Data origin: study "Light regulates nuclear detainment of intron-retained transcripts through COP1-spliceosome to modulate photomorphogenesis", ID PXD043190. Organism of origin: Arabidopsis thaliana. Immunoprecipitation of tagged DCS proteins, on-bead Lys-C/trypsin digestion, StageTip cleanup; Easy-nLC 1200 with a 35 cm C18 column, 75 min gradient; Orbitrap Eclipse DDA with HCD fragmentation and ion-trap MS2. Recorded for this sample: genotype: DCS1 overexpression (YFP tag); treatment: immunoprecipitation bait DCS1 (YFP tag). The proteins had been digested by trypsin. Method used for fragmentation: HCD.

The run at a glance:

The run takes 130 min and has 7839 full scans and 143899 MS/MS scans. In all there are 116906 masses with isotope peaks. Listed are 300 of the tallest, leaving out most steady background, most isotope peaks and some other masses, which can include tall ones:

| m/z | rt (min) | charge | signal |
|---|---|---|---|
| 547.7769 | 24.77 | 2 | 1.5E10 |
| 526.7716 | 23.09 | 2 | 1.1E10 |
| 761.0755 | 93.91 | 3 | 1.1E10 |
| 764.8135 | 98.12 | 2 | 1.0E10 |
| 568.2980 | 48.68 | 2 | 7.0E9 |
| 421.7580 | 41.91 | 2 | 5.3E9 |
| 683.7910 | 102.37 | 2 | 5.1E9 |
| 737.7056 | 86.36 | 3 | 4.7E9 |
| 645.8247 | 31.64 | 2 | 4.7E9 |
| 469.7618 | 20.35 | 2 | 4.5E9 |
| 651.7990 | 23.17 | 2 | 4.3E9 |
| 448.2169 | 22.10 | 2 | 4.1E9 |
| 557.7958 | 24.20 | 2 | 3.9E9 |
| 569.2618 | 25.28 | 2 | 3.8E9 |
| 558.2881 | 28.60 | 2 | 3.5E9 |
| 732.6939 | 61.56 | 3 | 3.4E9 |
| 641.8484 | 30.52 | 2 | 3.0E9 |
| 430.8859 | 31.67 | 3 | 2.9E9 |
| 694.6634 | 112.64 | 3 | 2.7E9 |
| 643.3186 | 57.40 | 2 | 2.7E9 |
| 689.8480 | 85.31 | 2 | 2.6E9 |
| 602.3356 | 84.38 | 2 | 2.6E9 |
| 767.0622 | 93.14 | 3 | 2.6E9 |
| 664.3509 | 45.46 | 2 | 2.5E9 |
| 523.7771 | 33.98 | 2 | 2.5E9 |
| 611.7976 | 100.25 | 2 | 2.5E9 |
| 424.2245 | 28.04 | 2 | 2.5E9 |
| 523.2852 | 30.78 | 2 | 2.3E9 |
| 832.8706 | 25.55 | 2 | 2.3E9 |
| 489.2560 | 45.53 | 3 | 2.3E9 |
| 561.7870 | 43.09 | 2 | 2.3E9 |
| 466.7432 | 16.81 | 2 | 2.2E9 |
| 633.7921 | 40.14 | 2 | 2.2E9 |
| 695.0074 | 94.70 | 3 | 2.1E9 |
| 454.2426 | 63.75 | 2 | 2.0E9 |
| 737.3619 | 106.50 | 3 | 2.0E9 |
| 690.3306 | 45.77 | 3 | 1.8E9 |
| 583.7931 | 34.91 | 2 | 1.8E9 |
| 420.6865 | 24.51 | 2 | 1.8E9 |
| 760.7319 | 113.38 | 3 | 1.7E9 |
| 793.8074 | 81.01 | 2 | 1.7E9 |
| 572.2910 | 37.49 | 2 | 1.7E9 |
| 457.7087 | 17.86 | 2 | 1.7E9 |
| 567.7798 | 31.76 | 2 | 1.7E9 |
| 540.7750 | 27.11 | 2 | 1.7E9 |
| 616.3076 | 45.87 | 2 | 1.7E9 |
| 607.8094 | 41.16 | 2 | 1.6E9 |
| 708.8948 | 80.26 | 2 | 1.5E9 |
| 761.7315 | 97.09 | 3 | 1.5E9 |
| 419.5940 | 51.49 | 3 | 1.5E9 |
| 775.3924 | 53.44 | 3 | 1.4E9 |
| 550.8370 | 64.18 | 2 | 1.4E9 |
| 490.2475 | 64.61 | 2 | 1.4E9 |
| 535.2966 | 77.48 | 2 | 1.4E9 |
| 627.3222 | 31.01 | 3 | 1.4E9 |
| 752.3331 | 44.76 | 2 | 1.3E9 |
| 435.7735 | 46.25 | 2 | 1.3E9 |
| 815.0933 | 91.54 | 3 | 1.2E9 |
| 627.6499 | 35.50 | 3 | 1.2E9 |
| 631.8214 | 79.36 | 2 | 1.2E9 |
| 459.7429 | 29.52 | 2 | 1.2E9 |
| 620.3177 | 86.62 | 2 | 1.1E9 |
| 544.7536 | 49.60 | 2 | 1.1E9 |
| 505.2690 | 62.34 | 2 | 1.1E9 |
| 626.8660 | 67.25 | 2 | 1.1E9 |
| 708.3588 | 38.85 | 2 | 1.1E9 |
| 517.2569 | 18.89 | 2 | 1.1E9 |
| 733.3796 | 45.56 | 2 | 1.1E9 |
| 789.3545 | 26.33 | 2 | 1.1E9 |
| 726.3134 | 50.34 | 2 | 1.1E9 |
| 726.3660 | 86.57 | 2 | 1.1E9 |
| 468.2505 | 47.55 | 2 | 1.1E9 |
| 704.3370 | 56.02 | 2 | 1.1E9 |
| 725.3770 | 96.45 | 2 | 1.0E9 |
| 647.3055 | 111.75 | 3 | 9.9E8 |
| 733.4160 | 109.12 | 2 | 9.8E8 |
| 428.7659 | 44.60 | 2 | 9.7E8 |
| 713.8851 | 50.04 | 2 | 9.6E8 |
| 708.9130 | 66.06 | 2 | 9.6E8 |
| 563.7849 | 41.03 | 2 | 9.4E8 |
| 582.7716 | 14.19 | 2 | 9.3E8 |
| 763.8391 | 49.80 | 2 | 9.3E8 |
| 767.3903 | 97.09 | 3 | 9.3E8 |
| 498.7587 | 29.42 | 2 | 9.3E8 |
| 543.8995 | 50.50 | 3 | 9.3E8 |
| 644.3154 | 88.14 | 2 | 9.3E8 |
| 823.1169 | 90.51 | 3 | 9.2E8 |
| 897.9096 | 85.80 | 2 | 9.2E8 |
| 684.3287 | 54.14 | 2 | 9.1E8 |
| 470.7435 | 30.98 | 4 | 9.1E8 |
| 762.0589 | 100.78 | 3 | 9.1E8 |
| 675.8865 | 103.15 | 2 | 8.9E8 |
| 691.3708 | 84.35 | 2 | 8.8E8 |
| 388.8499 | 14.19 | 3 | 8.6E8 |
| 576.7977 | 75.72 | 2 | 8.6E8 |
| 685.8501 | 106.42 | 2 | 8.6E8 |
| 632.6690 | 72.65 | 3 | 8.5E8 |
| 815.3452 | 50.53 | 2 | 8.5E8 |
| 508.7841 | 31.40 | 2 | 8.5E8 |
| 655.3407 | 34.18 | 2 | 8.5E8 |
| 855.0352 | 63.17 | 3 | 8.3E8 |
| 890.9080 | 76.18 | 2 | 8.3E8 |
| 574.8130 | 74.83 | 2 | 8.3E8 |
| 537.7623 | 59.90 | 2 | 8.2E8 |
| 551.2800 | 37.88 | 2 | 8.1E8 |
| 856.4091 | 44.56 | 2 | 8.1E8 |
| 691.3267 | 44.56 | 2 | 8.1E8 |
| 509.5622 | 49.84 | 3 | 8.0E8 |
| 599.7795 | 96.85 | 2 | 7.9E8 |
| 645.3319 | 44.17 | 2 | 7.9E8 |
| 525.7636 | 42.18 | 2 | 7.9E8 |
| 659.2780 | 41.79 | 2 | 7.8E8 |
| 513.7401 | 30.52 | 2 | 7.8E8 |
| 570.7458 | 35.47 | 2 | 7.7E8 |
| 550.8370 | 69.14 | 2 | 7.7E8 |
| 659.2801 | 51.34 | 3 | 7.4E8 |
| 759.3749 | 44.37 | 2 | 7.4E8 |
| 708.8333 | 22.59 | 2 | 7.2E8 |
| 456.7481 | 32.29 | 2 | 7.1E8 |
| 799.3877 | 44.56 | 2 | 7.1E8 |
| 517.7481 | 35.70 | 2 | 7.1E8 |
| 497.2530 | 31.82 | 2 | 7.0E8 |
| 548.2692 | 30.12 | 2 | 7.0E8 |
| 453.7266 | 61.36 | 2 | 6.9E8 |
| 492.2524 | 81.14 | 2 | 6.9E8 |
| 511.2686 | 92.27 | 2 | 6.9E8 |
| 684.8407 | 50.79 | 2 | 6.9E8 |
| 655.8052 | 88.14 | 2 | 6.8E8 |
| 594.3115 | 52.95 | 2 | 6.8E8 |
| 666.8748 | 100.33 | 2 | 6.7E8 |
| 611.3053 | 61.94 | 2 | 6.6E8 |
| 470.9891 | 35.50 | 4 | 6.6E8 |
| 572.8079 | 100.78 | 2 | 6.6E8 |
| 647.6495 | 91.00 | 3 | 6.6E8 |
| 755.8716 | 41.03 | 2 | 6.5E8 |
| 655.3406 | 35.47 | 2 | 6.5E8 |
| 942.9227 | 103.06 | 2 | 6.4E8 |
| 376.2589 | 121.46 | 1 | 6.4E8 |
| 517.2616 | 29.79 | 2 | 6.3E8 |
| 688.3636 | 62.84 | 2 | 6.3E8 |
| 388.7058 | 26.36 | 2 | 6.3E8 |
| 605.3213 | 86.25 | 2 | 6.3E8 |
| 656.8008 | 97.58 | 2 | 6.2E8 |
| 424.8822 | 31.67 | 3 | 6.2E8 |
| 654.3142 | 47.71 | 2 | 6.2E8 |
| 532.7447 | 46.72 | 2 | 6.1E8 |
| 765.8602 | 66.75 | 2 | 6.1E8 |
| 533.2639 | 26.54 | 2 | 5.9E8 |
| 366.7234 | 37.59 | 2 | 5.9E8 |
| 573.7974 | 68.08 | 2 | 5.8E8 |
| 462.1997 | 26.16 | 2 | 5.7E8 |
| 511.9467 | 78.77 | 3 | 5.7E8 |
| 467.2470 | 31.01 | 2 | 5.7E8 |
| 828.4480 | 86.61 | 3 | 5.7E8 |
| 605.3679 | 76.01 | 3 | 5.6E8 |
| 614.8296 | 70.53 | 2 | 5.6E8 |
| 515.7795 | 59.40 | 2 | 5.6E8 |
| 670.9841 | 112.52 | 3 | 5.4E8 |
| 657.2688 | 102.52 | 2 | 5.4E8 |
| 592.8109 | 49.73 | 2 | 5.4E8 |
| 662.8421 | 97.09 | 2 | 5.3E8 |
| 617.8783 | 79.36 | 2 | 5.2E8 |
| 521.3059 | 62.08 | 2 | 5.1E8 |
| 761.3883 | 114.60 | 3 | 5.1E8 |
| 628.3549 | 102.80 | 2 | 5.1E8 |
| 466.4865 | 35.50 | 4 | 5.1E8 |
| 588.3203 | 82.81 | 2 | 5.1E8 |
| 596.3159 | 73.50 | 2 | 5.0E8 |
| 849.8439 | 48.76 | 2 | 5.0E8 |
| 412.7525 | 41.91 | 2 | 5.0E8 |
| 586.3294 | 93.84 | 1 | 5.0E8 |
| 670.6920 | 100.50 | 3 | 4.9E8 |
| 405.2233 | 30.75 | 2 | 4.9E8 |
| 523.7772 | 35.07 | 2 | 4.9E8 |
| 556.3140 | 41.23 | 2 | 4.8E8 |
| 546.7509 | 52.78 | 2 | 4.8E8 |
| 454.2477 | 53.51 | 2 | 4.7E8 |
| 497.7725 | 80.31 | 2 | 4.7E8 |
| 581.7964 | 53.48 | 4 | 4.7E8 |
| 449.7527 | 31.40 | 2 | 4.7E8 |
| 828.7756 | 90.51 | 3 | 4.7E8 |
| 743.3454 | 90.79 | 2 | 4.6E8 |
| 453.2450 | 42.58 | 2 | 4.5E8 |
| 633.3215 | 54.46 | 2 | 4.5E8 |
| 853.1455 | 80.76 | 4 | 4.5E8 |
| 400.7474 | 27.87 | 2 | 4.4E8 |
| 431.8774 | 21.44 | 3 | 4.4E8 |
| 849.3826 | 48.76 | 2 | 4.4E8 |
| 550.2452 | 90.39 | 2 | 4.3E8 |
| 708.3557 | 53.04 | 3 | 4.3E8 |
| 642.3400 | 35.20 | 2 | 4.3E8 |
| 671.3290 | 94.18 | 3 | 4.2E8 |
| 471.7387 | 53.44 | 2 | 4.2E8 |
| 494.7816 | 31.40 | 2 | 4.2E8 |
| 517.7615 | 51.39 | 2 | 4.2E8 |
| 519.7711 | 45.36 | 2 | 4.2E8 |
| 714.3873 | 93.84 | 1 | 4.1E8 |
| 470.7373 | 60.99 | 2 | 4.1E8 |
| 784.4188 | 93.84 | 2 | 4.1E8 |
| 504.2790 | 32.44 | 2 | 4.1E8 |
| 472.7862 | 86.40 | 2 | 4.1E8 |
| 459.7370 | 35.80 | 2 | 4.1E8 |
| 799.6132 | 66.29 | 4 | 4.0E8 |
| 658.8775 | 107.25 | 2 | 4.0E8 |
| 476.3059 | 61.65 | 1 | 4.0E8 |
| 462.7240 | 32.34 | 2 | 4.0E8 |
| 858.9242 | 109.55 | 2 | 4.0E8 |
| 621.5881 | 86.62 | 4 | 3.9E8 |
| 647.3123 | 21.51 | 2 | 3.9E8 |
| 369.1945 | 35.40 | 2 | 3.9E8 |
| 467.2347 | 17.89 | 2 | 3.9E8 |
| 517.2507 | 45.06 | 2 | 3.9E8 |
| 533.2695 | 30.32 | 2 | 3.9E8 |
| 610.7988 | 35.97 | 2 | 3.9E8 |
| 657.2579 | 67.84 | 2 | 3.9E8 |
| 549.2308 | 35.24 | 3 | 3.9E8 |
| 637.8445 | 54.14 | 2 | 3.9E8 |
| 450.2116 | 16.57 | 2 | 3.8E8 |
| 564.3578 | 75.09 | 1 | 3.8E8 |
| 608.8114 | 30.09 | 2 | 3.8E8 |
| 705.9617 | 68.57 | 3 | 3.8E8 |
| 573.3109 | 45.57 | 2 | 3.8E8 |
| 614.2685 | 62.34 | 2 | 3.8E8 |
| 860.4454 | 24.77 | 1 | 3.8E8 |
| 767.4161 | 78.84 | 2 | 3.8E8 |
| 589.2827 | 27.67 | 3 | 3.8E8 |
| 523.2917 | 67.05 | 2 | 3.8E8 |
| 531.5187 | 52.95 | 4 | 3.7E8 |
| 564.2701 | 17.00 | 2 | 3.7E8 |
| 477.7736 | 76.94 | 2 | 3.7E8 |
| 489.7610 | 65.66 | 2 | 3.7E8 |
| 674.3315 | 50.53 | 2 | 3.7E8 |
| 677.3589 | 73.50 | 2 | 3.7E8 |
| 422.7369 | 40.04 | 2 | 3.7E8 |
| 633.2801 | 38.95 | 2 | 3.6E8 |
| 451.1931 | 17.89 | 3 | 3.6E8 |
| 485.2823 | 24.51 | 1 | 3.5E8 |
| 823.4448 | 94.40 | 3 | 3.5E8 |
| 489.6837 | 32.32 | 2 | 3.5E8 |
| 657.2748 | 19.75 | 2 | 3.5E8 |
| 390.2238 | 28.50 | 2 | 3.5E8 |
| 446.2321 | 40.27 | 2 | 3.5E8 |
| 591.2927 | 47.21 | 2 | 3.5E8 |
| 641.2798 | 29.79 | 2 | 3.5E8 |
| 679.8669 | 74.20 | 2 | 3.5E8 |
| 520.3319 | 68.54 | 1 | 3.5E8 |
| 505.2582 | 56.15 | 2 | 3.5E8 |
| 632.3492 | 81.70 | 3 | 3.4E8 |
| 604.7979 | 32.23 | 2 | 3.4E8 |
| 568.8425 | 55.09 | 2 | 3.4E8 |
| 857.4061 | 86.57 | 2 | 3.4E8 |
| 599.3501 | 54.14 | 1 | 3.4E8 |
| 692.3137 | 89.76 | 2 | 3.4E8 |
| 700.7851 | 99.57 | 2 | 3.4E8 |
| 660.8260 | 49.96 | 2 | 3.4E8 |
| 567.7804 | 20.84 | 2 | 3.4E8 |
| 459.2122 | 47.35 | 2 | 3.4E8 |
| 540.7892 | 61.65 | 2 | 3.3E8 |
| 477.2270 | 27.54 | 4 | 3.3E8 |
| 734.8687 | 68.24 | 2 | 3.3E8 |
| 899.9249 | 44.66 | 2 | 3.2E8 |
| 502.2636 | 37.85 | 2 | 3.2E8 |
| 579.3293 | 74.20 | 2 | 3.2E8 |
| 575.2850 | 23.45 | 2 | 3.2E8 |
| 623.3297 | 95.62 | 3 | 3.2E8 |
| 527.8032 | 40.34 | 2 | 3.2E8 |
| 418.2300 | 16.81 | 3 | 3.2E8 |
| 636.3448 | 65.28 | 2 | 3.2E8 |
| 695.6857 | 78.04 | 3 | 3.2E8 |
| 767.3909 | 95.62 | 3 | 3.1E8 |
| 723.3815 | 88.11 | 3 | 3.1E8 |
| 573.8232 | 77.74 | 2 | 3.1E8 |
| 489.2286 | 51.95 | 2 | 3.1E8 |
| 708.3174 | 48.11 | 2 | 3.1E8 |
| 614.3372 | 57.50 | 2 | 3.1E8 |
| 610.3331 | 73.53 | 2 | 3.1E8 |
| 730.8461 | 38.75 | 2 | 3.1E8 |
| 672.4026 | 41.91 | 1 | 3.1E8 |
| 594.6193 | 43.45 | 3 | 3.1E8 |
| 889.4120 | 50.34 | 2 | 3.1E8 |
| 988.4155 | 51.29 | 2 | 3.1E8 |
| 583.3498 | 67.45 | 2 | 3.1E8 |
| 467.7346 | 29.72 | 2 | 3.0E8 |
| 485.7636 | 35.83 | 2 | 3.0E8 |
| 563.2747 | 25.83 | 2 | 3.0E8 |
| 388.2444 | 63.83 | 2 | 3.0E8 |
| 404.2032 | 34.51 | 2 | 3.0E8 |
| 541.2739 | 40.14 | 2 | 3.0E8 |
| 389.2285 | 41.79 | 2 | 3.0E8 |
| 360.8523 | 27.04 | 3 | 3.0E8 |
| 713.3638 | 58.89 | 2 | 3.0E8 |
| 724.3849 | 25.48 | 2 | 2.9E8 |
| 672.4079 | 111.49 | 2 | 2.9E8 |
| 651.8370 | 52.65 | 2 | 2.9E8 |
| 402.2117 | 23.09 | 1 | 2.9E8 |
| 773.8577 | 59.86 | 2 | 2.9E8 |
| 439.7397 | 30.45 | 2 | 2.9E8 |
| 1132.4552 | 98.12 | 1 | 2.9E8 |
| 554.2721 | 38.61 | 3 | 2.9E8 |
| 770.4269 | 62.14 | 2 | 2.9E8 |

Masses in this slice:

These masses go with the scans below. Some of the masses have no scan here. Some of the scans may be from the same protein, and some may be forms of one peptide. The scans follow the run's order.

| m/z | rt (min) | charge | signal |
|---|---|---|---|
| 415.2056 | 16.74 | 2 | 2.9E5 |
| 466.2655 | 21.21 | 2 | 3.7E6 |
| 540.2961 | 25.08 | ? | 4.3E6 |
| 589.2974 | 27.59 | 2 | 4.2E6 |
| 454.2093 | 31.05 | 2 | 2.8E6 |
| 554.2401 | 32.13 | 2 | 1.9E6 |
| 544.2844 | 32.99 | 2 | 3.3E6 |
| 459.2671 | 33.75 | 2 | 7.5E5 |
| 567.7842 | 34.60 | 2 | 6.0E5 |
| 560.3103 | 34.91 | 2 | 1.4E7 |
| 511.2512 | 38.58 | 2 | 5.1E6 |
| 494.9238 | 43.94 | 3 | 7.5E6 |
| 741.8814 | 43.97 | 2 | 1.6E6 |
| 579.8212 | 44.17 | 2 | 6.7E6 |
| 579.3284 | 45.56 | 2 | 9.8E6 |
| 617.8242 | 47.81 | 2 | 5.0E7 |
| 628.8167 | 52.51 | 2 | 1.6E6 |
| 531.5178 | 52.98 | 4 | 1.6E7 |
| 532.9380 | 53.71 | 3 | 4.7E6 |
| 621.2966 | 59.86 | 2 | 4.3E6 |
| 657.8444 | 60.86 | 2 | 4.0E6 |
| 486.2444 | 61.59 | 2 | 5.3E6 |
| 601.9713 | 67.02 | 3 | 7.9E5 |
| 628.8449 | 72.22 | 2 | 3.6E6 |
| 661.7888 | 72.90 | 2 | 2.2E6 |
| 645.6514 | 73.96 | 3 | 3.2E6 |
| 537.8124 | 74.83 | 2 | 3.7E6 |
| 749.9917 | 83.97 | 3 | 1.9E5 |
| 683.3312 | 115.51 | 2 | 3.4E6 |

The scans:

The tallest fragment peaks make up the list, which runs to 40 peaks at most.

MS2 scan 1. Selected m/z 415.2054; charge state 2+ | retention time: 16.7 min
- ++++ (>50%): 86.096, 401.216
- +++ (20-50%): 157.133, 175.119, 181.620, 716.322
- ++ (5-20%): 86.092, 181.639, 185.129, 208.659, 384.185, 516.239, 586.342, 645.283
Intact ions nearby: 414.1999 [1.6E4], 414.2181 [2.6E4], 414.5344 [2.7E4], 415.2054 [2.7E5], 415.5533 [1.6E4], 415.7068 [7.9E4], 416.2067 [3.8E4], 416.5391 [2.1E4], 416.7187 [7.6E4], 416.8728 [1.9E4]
Proposed peptides:
* LAEDPER - very strong, 99%
Source protein: Protein PLASTID TRANSCRIPTIONALLY ACTIVE 14 (PTAC14, Q84JF5)
Explained peaks: 401.216 y3, 86.096 imm(L/I), 157.133 a2, 716.322 y6, 175.119 y1, 185.129 b2, 645.283 y5, 384.185 y3-NH3, 516.239 y4

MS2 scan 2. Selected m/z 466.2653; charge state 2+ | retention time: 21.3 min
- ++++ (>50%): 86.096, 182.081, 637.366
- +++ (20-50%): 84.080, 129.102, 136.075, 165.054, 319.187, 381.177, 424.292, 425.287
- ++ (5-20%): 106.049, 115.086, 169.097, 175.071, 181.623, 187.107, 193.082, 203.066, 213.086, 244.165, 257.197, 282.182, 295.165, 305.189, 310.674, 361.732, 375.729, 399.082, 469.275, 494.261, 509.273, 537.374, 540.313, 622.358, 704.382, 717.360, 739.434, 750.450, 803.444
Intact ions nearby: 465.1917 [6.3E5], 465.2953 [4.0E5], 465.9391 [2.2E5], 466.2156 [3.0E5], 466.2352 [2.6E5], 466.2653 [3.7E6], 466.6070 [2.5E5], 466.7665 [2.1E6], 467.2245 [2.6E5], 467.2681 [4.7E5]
Proposed peptides:
* KKPDPAIY - very strong, 98%
Source protein: CBBY-like protein (CBBY, Q94K71)
Explained peaks: 86.096 imm(L/I), 637.366 b6, 182.081 y1, 84.080 imm(K-NH3), 319.187 b6²⁺, 136.075 imm(Y), 381.177 internal PDPA, 750.450 b7, 257.197 b2, 169.097 internal PA, 213.086 internal PD, 469.275 b4, 295.165 y2, 282.182 internal PAI, 494.261 internal PDPAI, 310.674 b6-NH3²⁺, 375.729 b7²⁺

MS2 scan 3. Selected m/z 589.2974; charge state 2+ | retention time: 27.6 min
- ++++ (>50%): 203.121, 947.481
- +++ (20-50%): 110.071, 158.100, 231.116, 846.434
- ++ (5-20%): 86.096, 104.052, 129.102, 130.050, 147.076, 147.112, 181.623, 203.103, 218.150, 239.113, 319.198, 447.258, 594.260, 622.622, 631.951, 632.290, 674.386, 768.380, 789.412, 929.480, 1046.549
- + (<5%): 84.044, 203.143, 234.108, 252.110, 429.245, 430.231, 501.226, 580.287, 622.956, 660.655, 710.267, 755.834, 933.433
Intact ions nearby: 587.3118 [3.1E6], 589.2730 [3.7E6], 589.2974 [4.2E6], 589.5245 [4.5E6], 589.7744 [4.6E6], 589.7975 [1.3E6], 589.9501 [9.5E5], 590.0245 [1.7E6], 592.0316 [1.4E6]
Proposed peptides:
* MVTGDNIQTAK - strong, 95%
Source protein: Calcium-transporting ATPase 10, plasma membrane-type (ACA10, Q9SZR1) (or a close relative)
Explained peaks: 203.121 a2, 947.481 y9, 846.434 y8, 231.116 b2, 104.052 imm(M), 447.258 y4, 129.102 y1-H2O, 86.096 imm(L/I), 319.198 y3, 789.412 y7, 1046.549 y10, 674.386 y6, 218.150 y2, 147.112 y1, 84.044 imm(Q-NH3), 430.231 y4-NH3, 580.287 prec-H2O²⁺, 429.245 y4-H2O

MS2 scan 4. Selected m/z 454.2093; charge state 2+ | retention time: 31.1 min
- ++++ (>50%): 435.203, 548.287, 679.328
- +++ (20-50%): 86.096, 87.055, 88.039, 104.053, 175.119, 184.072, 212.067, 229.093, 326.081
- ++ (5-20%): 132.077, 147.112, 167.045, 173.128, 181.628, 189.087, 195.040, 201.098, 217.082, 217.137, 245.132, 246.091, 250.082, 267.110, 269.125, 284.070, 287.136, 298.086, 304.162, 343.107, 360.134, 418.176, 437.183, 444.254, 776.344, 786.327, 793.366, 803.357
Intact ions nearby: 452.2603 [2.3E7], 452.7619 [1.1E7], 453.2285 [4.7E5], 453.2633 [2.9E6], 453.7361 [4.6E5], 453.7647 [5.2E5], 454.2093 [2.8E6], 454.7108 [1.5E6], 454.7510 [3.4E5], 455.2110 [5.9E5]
Proposed peptides:
* NNMLMER - very strong, 99%
Source protein: Protein PLASTID TRANSCRIPTIONALLY ACTIVE 14 (PTAC14, Q84JF5)
Explained peaks: 548.287 y4, 435.203 y3, 679.328 y5, 175.119 y1, 229.093 b2, 212.067 b2-NH3, 104.053 imm(M), 87.055 a1, 86.096 imm(L/I), 343.107 b3-NH3, 304.162 y2, 776.344 y6-NH3, 217.137 internal ML-CO, 418.176 y3-NH3, 360.134 b3, 287.136 y2-NH3, 245.132 internal ML, 201.098 a2, 793.366 y6, 246.091 internal NM

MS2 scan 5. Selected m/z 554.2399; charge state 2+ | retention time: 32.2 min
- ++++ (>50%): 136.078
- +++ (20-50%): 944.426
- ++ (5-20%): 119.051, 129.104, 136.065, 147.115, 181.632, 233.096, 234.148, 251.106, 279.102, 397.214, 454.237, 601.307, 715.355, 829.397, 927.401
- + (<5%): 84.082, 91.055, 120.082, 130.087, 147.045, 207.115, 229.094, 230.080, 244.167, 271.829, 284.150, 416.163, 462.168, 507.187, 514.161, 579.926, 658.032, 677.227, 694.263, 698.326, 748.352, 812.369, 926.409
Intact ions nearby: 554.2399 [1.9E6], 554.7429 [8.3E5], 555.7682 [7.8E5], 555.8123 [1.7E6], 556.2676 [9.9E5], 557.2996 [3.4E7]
Proposed peptides:
* YDNNFGYSK - very strong, 99%
Source protein: Glutamate--glyoxylate aminotransferase 1 (GGAT1, Q9LR30)
Explained peaks: 136.078 imm(Y), 944.426 y8, 454.237 y4, 234.148 y2, 251.106 a2, 829.397 y7, 601.307 y5, 279.102 b2, 927.401 y8-NH3, 715.355 y6, 147.115 y1, 129.104 y1-H2O, 397.214 y3, 812.369 y7-NH3, 84.082 imm(K-NH3), 120.082 imm(F), 698.326 y6-NH3, 130.087 y1-NH3, 230.080 internal DN, 926.409 y8-H2O, 507.187 b4, 694.263 b6-NH3

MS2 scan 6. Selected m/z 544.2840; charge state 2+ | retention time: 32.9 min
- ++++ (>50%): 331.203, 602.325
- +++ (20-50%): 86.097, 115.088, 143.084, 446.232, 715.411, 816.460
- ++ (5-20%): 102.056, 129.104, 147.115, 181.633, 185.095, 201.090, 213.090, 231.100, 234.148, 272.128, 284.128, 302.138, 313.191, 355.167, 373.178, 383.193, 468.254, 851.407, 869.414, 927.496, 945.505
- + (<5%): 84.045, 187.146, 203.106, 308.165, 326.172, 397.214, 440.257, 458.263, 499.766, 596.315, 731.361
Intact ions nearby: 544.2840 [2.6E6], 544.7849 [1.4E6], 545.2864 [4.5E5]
Proposed peptides:
* AAETLGVDPSK - very strong, 99%
Source protein: CBBY-like protein (CBBY, Q94K71)
Explained peaks: 331.203 y3, 602.325 y6, 143.084 b2, 115.088 a2, 816.460 y8, 715.411 y7, 86.097 imm(L/I), 446.232 y4, 945.505 y9, 272.128 b3, 355.167 b4-H2O, 373.178 b4, 102.056 imm(E), 213.090 internal DP, 313.191 y3-H2O, 201.090 internal AE, 234.148 y2, 927.496 y9-H2O, 185.095 internal PS, 147.115 y1, 129.104 y1-H2O, 284.128 internal AET-H2O, 231.100 internal ET, 468.254 b5-H2O, 302.138 internal AET, 84.045 imm(E-H2O), 203.106 internal ET-CO, 499.766 y10-H2O²⁺

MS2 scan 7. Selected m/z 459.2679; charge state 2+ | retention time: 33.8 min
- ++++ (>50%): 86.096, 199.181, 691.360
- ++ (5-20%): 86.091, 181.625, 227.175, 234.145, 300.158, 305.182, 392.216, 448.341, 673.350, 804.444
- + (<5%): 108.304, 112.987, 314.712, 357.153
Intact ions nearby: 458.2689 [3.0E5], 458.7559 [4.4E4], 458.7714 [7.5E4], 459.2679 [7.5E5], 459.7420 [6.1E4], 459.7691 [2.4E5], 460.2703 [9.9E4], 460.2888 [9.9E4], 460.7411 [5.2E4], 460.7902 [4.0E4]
Proposed peptides:
* IIGEISASK - very strong, 98%
Source protein: CBS domain-containing protein CBSX6 (CBSX6, Q8GZA4)
Explained peaks: 86.096 imm(L/I), 691.360 y7, 199.181 a2, 392.216 y4, 804.444 y8, 234.145 y2, 305.182 y3, 227.175 b2, 673.350 y7-H2O

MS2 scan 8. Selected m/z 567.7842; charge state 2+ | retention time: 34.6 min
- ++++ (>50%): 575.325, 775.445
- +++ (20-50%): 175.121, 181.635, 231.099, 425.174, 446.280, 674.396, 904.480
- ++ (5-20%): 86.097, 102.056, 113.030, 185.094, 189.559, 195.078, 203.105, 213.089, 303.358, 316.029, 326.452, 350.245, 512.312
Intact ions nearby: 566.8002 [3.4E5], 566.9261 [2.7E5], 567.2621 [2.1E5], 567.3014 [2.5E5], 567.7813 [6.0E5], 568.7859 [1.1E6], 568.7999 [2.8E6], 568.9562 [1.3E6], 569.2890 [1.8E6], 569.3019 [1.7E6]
Proposed peptides:
* ETETVESAIR - very strong, 99%
Source protein: CBS domain-containing protein CBSX6 (CBSX6, Q8GZA4)
Explained peaks: 575.325 y5, 775.445 y7, 674.396 y6, 446.280 y4, 904.480 y8, 175.121 y1, 231.099 b2, 102.056 a1, 213.089 b2-H2O, 86.097 imm(L/I), 203.105 a2

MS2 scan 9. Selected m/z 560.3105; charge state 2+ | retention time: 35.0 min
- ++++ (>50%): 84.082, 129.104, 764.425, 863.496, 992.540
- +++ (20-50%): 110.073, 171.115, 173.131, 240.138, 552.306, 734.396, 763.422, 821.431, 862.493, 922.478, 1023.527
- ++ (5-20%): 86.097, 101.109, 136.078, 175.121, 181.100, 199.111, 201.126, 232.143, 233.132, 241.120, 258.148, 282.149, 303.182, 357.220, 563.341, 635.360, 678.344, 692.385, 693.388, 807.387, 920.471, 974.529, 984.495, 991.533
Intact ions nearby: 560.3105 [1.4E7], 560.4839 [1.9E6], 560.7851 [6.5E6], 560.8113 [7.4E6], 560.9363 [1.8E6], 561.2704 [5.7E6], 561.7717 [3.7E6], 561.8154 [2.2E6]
Proposed peptides:
* KEVAEFIQR - very strong, 99%
Source protein: Glutamate--glyoxylate aminotransferase 1 (GGAT1, Q9LR30)
Explained peaks: 84.082 imm(K-NH3), 862.493 y7, 240.138 b2-H2O, 763.422 y6, 175.121 y1, 563.341 y4, 86.097 imm(L/I), 692.385 y5, 258.148 b2, 357.220 b3, 991.533 y8, 101.109 a1, 303.182 y2, 241.120 b2-NH3

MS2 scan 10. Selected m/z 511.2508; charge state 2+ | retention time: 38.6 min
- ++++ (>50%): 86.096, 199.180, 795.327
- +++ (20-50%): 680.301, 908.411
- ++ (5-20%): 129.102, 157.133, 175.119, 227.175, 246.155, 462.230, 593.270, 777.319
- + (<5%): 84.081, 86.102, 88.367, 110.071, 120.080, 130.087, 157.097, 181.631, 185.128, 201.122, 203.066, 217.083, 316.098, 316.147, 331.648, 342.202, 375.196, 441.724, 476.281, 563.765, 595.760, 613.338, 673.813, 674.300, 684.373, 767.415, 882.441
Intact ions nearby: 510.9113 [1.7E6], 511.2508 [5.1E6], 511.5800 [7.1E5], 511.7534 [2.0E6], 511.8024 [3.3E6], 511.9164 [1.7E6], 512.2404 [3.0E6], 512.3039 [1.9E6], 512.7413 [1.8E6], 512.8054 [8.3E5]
Proposed peptides:
* LLDSMSEAR - very strong, 99%
Source protein: Protein PLASTID TRANSCRIPTIONALLY ACTIVE 14 (PTAC14, Q84JF5)
Explained peaks: 795.327 y7, 86.096 imm(L/I), 199.180 a2, 680.301 y6, 908.411 y8, 227.175 b2, 462.230 y4, 246.155 y2, 593.270 y5, 175.119 y1, 777.319 y7-H2O, 342.202 b3, 316.147 internal LDS, 331.648 y6-H2O²⁺, 217.083 internal SE, 375.196 y3, 203.066 internal DS

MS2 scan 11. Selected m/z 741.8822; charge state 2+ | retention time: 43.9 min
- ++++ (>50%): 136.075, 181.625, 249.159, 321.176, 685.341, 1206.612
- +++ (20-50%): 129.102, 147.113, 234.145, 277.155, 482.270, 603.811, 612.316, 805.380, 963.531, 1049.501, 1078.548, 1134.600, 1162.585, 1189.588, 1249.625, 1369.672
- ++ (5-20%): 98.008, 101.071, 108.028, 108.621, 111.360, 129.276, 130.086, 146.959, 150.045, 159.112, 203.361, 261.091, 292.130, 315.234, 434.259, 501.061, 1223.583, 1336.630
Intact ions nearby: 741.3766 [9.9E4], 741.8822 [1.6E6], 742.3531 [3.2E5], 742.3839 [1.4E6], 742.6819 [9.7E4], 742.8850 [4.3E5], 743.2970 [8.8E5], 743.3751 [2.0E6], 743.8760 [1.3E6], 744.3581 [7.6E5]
Proposed peptides:
* IYQDERPFISSK - very strong, 99%
Source protein: Glutamate--glyoxylate aminotransferase 1 (GGAT1, Q9LR30) (or a close relative)
Explained peaks: 685.341 y11²⁺, 249.159 a2, 1206.612 y10, 321.176 y3, 136.075 imm(Y), 963.531 y8, 234.145 y2, 603.811 y10²⁺, 1078.548 y9, 1162.585 b9, 1369.672 y11, 805.380 b6, 1134.600 a9, 147.113 y1, 277.155 b2, 1049.501 b8, 482.270 y8²⁺, 1189.588 y10-NH3, 1249.625 b10, 129.102 y1-H2O, 130.086 y1-NH3, 1336.630 b11, 434.259 y4, 292.130 internal YQ, 101.071 imm(Q)

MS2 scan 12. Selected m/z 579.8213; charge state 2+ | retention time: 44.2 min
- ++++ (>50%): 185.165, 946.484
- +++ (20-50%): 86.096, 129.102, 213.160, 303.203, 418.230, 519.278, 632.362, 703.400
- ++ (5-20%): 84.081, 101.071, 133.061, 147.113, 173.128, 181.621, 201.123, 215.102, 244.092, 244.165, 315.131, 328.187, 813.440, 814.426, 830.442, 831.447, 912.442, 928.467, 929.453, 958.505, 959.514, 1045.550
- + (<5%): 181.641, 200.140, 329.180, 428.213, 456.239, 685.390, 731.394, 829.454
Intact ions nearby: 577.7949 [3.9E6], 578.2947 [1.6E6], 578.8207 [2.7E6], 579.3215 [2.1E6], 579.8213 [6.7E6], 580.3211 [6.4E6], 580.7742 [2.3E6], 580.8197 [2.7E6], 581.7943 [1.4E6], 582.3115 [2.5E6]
Proposed peptides:
* LVDQALTN[Deamidated]GVK - very strong, 99%
Source protein: CBBY-like protein (CBBY, Q94K71)
Explained peaks: 185.165 a2, 946.484 y9, 703.400 y7, 213.160 b2, 86.096 imm(L/I), 519.278 y5, 632.362 y6, 303.203 y3, 418.230 y4, 129.102 y1-H2O, 244.092 internal DQ, 315.131 internal DQA, 814.426 y8-NH3, 1045.550 y10, 147.113 y1, 928.467 y9-H2O, 328.187 b3, 101.071 imm(Q), 215.102 internal VD, 929.453 y9-NH3, 813.440 y8-H2O, 84.081 imm(K-NH3), 428.213 internal DQAL, 685.390 y7-H2O

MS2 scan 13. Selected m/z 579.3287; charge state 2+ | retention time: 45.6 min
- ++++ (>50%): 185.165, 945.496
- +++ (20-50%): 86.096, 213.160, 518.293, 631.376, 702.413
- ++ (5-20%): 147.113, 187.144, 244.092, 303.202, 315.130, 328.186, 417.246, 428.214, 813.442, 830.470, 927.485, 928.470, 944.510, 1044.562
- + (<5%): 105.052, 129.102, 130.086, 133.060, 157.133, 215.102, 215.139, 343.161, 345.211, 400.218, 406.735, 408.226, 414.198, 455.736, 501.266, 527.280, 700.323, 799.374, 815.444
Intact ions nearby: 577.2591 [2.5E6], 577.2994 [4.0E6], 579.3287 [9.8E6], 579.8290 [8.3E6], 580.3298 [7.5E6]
Relative to scan 12, this peptide measures about 0.99 Da lighter. Recurring here: scan 12's b2, b3, y1 and y3. Moved by the same mass: that scan's y4 to 417.246, y5 to 518.293, y6 to 631.376, y7 to 702.413, y9 to 945.496.
Proposed peptides:
* LVDQALTNGVK - very strong, 99%
Source protein: CBBY-like protein (CBBY, Q94K71)
Explained peaks: 945.496 y9, 185.165 a2, 702.413 y7, 213.160 b2, 631.376 y6, 86.096 imm(L/I), 518.293 y5, 830.470 y8, 315.130 internal DQA, 244.092 internal DQ, 813.442 y8-NH3, 417.246 y4, 928.470 y9-NH3, 1044.562 y10, 328.186 b3, 187.144 internal LT-CO, 303.202 y3, 147.113 y1, 428.214 internal DQAL, 927.485 y9-H2O, 406.735 y8-H2O²⁺, 527.280 b5, 400.218 y4-NH3, 414.198 internal VDQA, 215.102 internal VD, 129.102 y1-H2O, 130.086 y1-NH3, 501.266 y5-NH3, 343.161 internal VDQ, 215.139 internal LT

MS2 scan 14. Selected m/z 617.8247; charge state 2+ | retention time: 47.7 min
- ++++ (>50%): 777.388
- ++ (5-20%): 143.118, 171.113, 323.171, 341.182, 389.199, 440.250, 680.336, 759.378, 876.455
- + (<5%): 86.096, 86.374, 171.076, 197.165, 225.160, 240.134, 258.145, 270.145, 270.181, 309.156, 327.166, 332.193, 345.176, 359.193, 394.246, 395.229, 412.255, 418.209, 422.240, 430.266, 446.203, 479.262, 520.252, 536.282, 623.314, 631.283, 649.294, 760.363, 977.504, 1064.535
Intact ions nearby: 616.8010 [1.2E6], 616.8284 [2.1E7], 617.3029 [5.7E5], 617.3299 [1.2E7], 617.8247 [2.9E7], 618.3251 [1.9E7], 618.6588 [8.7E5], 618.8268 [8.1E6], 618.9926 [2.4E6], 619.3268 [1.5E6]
Proposed peptides:
* GISTVPGSGFGQK - very strong, 99%
Source protein: Glutamate--glyoxylate aminotransferase 1 (GGAT1, Q9LR30) (or a close relative)
Explained peaks: 777.388 y8, 341.182 b4-H2O, 143.118 a2, 171.113 b2, 389.199 y8²⁺, 440.250 b5-H2O, 680.336 y7, 759.378 y8-H2O, 876.455 y9, 1064.535 y11, 332.193 y3, 623.314 y6, 258.145 b3, 760.363 y8-NH3, 240.134 b3-H2O, 536.282 y5, 86.096 imm(L/I), 479.262 y4, 446.203 internal PGSGF, 977.504 y10, 359.193 b4

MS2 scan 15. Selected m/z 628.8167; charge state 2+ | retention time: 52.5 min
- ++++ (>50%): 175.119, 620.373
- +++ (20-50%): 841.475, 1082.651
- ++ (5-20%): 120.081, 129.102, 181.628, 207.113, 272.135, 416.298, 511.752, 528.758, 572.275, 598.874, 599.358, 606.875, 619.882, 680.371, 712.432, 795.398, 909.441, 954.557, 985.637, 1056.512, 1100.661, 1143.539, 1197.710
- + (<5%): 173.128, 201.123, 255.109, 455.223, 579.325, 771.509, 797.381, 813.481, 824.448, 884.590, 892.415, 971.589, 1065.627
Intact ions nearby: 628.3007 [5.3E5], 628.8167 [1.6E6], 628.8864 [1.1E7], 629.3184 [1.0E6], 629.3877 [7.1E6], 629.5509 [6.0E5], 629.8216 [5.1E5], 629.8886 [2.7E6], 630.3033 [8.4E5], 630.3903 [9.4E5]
Proposed peptides:
* ISFNDTFKER - very strong, 99%
Source protein: CBBY-like protein (CBBY, Q94K71)
Explained peaks: 175.119 y1, 572.275 y9²⁺, 909.441 y7, 120.081 imm(F), 528.758 y8²⁺, 1143.539 y9, 1056.512 y8, 680.371 y5, 795.398 y6, 455.223 y7²⁺, 892.415 y7-NH3, 173.128 a2, 579.325 y4, 201.123 b2

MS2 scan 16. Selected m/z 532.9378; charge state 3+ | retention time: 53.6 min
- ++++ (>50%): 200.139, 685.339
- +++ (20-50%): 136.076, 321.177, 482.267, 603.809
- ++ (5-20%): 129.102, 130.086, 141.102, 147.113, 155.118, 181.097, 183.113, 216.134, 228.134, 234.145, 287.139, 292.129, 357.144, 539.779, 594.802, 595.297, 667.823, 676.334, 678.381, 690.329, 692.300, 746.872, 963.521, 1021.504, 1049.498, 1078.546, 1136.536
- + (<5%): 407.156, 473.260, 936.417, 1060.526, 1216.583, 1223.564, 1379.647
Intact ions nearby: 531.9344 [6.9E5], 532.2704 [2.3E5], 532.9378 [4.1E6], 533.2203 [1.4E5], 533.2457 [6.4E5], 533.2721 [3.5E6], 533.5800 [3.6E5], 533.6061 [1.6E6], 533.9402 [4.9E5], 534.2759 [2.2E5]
Relative to scan 11, the neutral mass is about 114.04 Da heavier. The peaks in common include scan 11's y1, y2, y3, y8, y8²⁺, y9, y10²⁺ and y11²⁺.
Proposed peptides:
* NIYQDERPFISSK - very strong, 99%
Source protein: Glutamate--glyoxylate aminotransferase 1 (GGAT1, Q9LR30) (or a close relative)
Explained peaks: 685.339 y11²⁺, 200.139 a2, 136.076 imm(Y), 482.267 y8²⁺, 603.809 y10²⁺, 321.177 y3, 234.145 y2, 595.297 y10-NH3²⁺, 228.134 b2, 1078.546 y9, 539.779 y9²⁺, 147.113 y1, 129.102 y1-H2O, 963.521 y8, 292.129 internal YQ, 594.802 y10-H2O²⁺, 678.381 y6, 676.334 y11-H2O²⁺, 130.086 y1-NH3, 216.134 y2-H2O, 407.156 internal YQD, 473.260 y8-H2O²⁺

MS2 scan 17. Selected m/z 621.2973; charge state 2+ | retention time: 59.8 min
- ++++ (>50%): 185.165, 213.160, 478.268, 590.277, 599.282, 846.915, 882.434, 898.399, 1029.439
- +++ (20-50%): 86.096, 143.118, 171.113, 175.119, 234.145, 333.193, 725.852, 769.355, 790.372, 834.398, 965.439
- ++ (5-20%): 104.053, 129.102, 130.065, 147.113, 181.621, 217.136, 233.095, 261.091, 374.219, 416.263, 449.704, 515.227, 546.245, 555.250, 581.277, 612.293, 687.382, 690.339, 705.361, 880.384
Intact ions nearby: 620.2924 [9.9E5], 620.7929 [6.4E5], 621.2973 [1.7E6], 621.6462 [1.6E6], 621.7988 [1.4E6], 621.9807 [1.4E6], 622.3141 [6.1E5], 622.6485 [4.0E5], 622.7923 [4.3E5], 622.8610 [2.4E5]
Proposed peptides:
* VLMEM[Oxidation]GSPFSK - very strong, 99%
Source protein: Glutamate--glyoxylate aminotransferase 1 (GGAT1, Q9LR30)
Explained peaks: 185.165 a2, 213.160 b2, 1029.439 y9, 478.268 y4, 898.399 y8, 769.355 y7, 965.439 y9-CH4SO, 86.096 imm(L/I), 834.398 y8-CH4SO, 234.145 y2, 880.384 y8-H2O, 147.113 y1, 612.293 prec-H2O²⁺, 515.227 y9²⁺, 261.091 internal ME, 705.361 y7-CH4SO, 129.102 y1-H2O, 449.704 y8²⁺, 104.053 imm(M), 233.095 internal ME-CO

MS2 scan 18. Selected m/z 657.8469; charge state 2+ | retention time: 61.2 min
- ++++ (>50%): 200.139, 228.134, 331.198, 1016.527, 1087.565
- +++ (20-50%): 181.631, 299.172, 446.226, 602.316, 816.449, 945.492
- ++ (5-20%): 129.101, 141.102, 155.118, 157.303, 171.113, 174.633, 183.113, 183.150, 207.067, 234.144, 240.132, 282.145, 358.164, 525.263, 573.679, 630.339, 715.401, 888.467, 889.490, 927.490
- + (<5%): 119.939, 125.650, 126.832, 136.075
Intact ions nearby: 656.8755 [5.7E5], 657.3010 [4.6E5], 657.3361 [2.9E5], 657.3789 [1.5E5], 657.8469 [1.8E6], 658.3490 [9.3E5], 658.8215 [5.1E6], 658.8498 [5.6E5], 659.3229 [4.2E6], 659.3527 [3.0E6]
Against scan 6, this peptide measures about 227.13 Da heavier. Shared peaks include that scan's y2, y3, y4, y6, y7, y8 and y9.
Proposed peptides:
* NLAAETLGVDPSK - very strong, 99%
Source protein: CBBY-like protein (CBBY, Q94K71)
Explained peaks: 200.139 a2, 1087.565 y11, 228.134 b2, 331.198 y3, 1016.527 y10, 299.172 b3, 602.316 y6, 945.492 y9, 446.226 y4, 816.449 y8, 715.401 y7, 282.145 b3-NH3, 927.490 y9-H2O, 129.101 y1-H2O, 234.144 y2, 171.113 internal LG

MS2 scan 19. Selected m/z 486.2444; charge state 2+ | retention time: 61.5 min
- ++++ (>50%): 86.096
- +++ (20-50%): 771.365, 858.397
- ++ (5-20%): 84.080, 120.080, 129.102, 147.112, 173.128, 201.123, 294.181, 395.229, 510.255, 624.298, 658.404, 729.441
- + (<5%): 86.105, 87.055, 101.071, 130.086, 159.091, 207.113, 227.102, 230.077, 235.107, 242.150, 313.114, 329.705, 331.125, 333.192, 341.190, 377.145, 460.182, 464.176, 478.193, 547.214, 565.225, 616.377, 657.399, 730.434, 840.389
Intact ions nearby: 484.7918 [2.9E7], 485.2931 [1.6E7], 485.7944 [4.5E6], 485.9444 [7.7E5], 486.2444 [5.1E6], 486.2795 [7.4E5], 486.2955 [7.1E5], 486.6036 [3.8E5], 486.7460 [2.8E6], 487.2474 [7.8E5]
Compared with scan 15, this peptide measures about 285.14 Da lighter. Recurring here: that scan's b2. Moved by the same mass: scan 15's y4 to 294.181 (y2 here), y5 to 395.229 (y3 here), y6 to 510.255 (y4 here), y7 to 624.298 (y5 here), y8 to 771.365 (y6 here).
Proposed peptides:
* ISFNDTFK - very strong, 99%
Source protein: CBBY-like protein (CBBY, Q94K71)
Explained peaks: 86.096 imm(L/I), 858.397 y7, 771.365 y6, 173.128 a2, 84.080 imm(K-NH3), 120.080 imm(F), 129.102 y1-H2O, 624.298 y5, 201.123 b2, 395.229 y3, 294.181 y2, 147.112 y1, 510.255 y4, 207.113 internal SF-CO, 130.086 y1-NH3, 313.114 internal NDT-H2O, 840.389 y7-H2O, 377.145 internal FND, 478.193 internal FNDT, 331.125 internal NDT, 230.077 internal ND, 235.107 internal SF, 464.176 internal SFND, 87.055 imm(N)

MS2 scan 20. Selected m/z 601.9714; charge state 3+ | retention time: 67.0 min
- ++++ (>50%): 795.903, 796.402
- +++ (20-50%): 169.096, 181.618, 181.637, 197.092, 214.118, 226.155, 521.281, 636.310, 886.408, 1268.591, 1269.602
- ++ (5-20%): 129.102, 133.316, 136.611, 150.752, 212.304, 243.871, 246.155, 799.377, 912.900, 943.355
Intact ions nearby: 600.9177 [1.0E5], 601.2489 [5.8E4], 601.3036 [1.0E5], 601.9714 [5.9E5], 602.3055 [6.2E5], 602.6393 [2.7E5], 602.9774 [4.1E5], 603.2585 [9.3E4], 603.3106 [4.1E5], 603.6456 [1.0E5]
Proposed peptides:
* VNPPKPGDISYDQFAR - strong, 90%
Source protein: Glutamate--glyoxylate aminotransferase 1 (GGAT1, Q9LR30)
Explained peaks: 796.402 y14²⁺ isotope, 795.903 y14²⁺, 1269.602 y11 isotope, 214.118 b2, 636.310 y5, 1268.591 y11, 521.281 y4, 886.408 y7, 226.155 internal PK, 197.092 b2-NH3, 799.377 y6, 246.155 y2

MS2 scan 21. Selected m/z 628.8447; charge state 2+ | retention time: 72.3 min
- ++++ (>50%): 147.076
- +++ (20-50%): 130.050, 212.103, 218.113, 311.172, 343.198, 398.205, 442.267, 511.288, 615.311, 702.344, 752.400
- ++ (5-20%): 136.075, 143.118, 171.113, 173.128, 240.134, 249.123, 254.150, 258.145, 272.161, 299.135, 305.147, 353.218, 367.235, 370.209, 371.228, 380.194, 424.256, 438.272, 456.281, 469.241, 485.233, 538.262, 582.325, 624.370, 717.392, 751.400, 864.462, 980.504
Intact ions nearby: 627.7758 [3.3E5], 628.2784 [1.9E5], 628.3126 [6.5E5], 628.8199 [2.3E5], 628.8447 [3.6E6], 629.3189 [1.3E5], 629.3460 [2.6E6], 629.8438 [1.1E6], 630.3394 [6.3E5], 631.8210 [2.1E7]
Proposed peptides:
* VASIALSPNVSAQ - very strong, 99%
Source protein: Glutamate--glyoxylate aminotransferase 1 (GGAT1, Q9LR30) (or a close relative)
Explained peaks: 147.076 y1, 398.205 internal SPNV, 130.050 y1-NH3, 615.311 y6, 311.172 internal PNV, 218.113 y2, 702.344 y7, 343.198 internal ASIA, 212.103 internal PN, 442.267 b5, 240.134 b3-H2O, 272.161 internal ASI, 254.150 internal ASI-H2O, 258.145 b3, 353.218 b4-H2O, 305.147 y3, 469.241 internal PNVSA, 171.113 b2, 424.256 b5-H2O, 143.118 a2, 299.135 internal SPN, 371.228 b4, 624.370 b7-H2O

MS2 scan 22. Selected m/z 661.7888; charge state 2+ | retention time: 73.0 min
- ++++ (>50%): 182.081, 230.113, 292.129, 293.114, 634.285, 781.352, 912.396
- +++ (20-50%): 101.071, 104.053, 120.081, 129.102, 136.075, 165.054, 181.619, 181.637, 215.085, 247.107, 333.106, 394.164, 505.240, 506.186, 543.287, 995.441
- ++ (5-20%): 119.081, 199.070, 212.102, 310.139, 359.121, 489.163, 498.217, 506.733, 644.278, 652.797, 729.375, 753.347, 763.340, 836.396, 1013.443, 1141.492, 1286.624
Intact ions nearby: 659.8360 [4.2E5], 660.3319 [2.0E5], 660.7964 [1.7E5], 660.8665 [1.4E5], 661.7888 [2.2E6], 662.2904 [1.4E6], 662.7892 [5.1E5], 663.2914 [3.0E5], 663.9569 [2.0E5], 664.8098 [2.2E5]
Proposed peptides:
* KFNDEFMTQY - very strong, 99%
Source protein: Glutamate--glyoxylate aminotransferase 1 (GGAT1, Q9LR30)
Explained peaks: 781.352 b6, 293.114 y2-NH3, 912.396 b7, 182.081 y1, 634.285 b5, 292.129 y2-H2O, 230.113 internal TQ, 136.075 imm(Y), 104.053 imm(M), 120.081 imm(F), 995.441 b8-H2O, 101.071 imm(Q), 505.240 b4, 506.186 internal FNDE, 394.164 y3-NH3, 763.340 b6-H2O, 359.121 internal NDE, 310.139 y2, 498.217 b8-H2O²⁺, 212.102 internal TQ-H2O, 1013.443 b8, 1141.492 b9

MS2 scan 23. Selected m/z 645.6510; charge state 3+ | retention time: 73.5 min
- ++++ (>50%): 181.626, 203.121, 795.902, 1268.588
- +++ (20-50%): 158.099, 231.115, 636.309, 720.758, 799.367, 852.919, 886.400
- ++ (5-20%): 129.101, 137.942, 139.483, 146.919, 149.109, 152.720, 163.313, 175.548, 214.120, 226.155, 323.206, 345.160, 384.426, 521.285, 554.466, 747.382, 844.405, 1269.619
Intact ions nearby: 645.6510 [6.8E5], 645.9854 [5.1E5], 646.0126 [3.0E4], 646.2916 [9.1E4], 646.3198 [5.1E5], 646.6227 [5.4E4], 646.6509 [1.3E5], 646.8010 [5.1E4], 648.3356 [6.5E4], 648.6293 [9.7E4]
Against scan 20, the neutral mass is about 131.04 Da heavier. The peaks in common include that scan's y4, y5, y6, y7, y11 and y14²⁺. Shifted by that mass: scan 20's b2 to 345.160 (b3 here).
Proposed peptides:
* MVNPPKPGDISYDQFAR - very strong, 99%
Source protein: Glutamate--glyoxylate aminotransferase 1 (GGAT1, Q9LR30)
Explained peaks: 795.902 y14²⁺, 1268.588 y11, 203.121 a2, 852.919 y15²⁺, 636.309 y5, 231.115 b2, 886.400 y7, 799.367 y6, 521.285 y4, 226.155 internal PK, 747.382 y13²⁺, 844.405 y15-NH3²⁺, 214.120 internal VN, 323.206 internal PPK, 345.160 b3

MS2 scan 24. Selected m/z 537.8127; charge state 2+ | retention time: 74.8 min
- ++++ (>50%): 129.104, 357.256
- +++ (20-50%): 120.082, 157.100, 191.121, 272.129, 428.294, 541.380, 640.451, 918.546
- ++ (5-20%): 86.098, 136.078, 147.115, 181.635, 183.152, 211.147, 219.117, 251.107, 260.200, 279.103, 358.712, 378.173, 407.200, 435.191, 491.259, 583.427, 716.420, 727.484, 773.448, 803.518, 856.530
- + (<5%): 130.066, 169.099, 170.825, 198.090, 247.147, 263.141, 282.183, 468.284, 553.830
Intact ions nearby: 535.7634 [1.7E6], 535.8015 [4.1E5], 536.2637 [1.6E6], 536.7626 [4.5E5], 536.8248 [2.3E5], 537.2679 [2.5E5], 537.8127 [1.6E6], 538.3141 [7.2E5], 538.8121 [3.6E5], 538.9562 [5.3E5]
Proposed peptides:
* GVDYVIAPLK - very strong, 99%
Source protein: transaldolase (At1g12230, F4IC59)
Explained peaks: 129.104 a2, 357.256 y3, 918.546 y8, 640.451 y6, 541.380 y5, 428.294 y4, 157.100 b2, 272.129 b3, 136.078 imm(Y), 251.107 internal DY-CO, 147.115 y1, 803.518 y7, 86.098 imm(L/I), 279.103 internal DY, 378.173 internal VDY, 183.152 internal PL-CO, 407.200 a4, 211.147 internal PL, 435.191 b4, 260.200 y2, 491.259 internal DYVI, 263.141 internal YV, 169.099 internal AP

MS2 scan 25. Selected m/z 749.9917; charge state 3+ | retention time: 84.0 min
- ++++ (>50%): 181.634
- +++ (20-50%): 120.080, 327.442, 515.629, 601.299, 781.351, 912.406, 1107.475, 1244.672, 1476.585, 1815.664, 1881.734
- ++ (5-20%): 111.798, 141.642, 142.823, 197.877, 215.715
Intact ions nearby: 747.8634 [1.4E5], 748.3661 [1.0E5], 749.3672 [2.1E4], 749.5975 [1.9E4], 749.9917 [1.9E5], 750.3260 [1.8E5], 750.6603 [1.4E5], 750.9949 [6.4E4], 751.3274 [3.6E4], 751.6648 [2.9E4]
Relative to scan 22, this peptide measures about 925.39 Da heavier. The peaks in common include scan 22's b6 and b7. Shifted by that mass: scan 22's y1 to 1107.475 (y9 here).
Proposed peptides:
* KFNDEFMTQYDNNFGYSK - weak, 60%
Source protein: Glutamate--glyoxylate aminotransferase 1 (GGAT1, Q9LR30), if the peptide is right
Explained peaks: 912.406 b7, 781.351 b6, 1107.475 y9, 601.299 y5, 120.080 imm(F)

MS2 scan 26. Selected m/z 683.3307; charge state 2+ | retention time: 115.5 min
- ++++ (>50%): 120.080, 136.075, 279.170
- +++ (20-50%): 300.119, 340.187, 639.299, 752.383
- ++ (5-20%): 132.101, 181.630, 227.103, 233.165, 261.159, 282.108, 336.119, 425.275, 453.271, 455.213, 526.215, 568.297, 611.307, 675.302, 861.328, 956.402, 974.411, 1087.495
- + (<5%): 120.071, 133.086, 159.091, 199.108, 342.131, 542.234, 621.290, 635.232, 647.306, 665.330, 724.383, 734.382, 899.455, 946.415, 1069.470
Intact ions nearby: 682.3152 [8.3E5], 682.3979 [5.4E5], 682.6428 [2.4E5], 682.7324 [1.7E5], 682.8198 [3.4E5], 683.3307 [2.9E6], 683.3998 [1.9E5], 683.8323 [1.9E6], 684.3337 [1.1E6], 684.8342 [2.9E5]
Proposed peptides:
* DGYPSDPELIFL - very strong, 99%
Source protein: Glutamate--glyoxylate aminotransferase 1 (GGAT1, Q9LR30) (or a close relative)
Explained peaks: 120.080 imm(F), 136.075 imm(Y), 279.170 y2, 340.187 internal PEL, 639.299 internal PSDPEL, 300.119 internal PSD, 453.271 internal PELI, 974.411 b9, 227.103 internal PE, 526.215 internal PSDPE, 132.101 y1, 861.328 b8, 455.213 internal DPEL, 1087.495 b10, 282.108 internal PSD-H2O, 336.119 b3, 261.159 y2-H2O, 956.402 b9-H2O, 342.131 internal DPE, 635.232 b6, 946.415 a9, 199.108 internal PE-CO

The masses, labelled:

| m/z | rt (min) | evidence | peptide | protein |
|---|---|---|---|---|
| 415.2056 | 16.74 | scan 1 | LAEDPER | PTAC14 |
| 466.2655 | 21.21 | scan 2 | KKPDPAIY | CBBY |
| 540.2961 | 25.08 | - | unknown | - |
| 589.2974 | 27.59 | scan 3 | MVTGDNIQTAK | ACA10 (or a close relative) |
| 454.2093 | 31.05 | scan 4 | NNMLMER | PTAC14 |
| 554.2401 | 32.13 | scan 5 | YDNNFGYSK | GGAT1 |
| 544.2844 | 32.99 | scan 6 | AAETLGVDPSK | CBBY |
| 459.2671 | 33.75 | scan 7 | IIGEISASK | CBSX6 |
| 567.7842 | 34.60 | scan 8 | ETETVESAIR | CBSX6 |
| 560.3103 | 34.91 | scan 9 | KEVAEFIQR | GGAT1 |
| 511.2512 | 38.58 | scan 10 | LLDSMSEAR | PTAC14 |
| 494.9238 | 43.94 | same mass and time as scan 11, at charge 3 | IYQDERPFISSK | GGAT1 (or a close relative) |
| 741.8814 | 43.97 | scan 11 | IYQDERPFISSK | GGAT1 (or a close relative) |
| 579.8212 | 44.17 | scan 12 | LVDQALTN[Deamidated]GVK | CBBY |
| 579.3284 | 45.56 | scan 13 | LVDQALTNGVK | CBBY |
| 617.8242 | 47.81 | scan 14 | GISTVPGSGFGQK | GGAT1 (or a close relative) |
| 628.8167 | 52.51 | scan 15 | ISFNDTFKER | CBBY |
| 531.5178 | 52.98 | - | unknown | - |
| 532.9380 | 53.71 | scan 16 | NIYQDERPFISSK | GGAT1 (or a close relative) |
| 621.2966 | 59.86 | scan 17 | VLMEM[Oxidation]GSPFSK | GGAT1 |
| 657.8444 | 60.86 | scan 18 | NLAAETLGVDPSK | CBBY |
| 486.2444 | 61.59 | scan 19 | ISFNDTFK | CBBY |
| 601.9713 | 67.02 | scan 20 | VNPPKPGDISYDQFAR | GGAT1 |
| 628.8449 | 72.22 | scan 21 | VASIALSPNVSAQ | GGAT1 (or a close relative) |
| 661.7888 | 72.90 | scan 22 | KFNDEFMTQY | GGAT1 |
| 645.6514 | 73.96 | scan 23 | MVNPPKPGDISYDQFAR | GGAT1 |
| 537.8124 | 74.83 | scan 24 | GVDYVIAPLK | transaldolase (F4IC59) |
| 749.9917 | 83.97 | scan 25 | KFNDEFMTQYDNNFGYSK (uncertain) | GGAT1, if the peptide is right |
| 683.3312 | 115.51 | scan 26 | DGYPSDPELIFL | GGAT1 (or a close relative) |

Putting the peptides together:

- Scans 1, 4 and 10: 3 peptides of Protein PLASTID TRANSCRIPTIONALLY ACTIVE 14 (PTAC14, Q84JF5). These scans cover residues 243-249, 330-336 and 442-450 of its 483 residues.
- Scans 2, 6, 12, 13, 15, 18 and 19: 6 peptides of CBBY-like protein (CBBY, Q94K71). These scans cover residues 97-106, 183-193 and 232-252 of its 319 residues.
- Scans 5, 9, 11, 14, 16, 17, 20, 21, 22, 23 and 26: 11 peptides of Glutamate--glyoxylate aminotransferase 1 (GGAT1, Q9LR30). These scans cover residues 114-122, 124-135, 255-267, 269-279, 320-332, 338-354, 425-437 and 463-480 of its 481 residues. 5 of the peptides could also come from a close relative. Scan 25 may belong here too.
- Scans 7 and 8: 2 peptides of CBS domain-containing protein CBSX6 (CBSX6, Q8GZA4). These scans cover residues 25-34 and 261-269 of its 425 residues.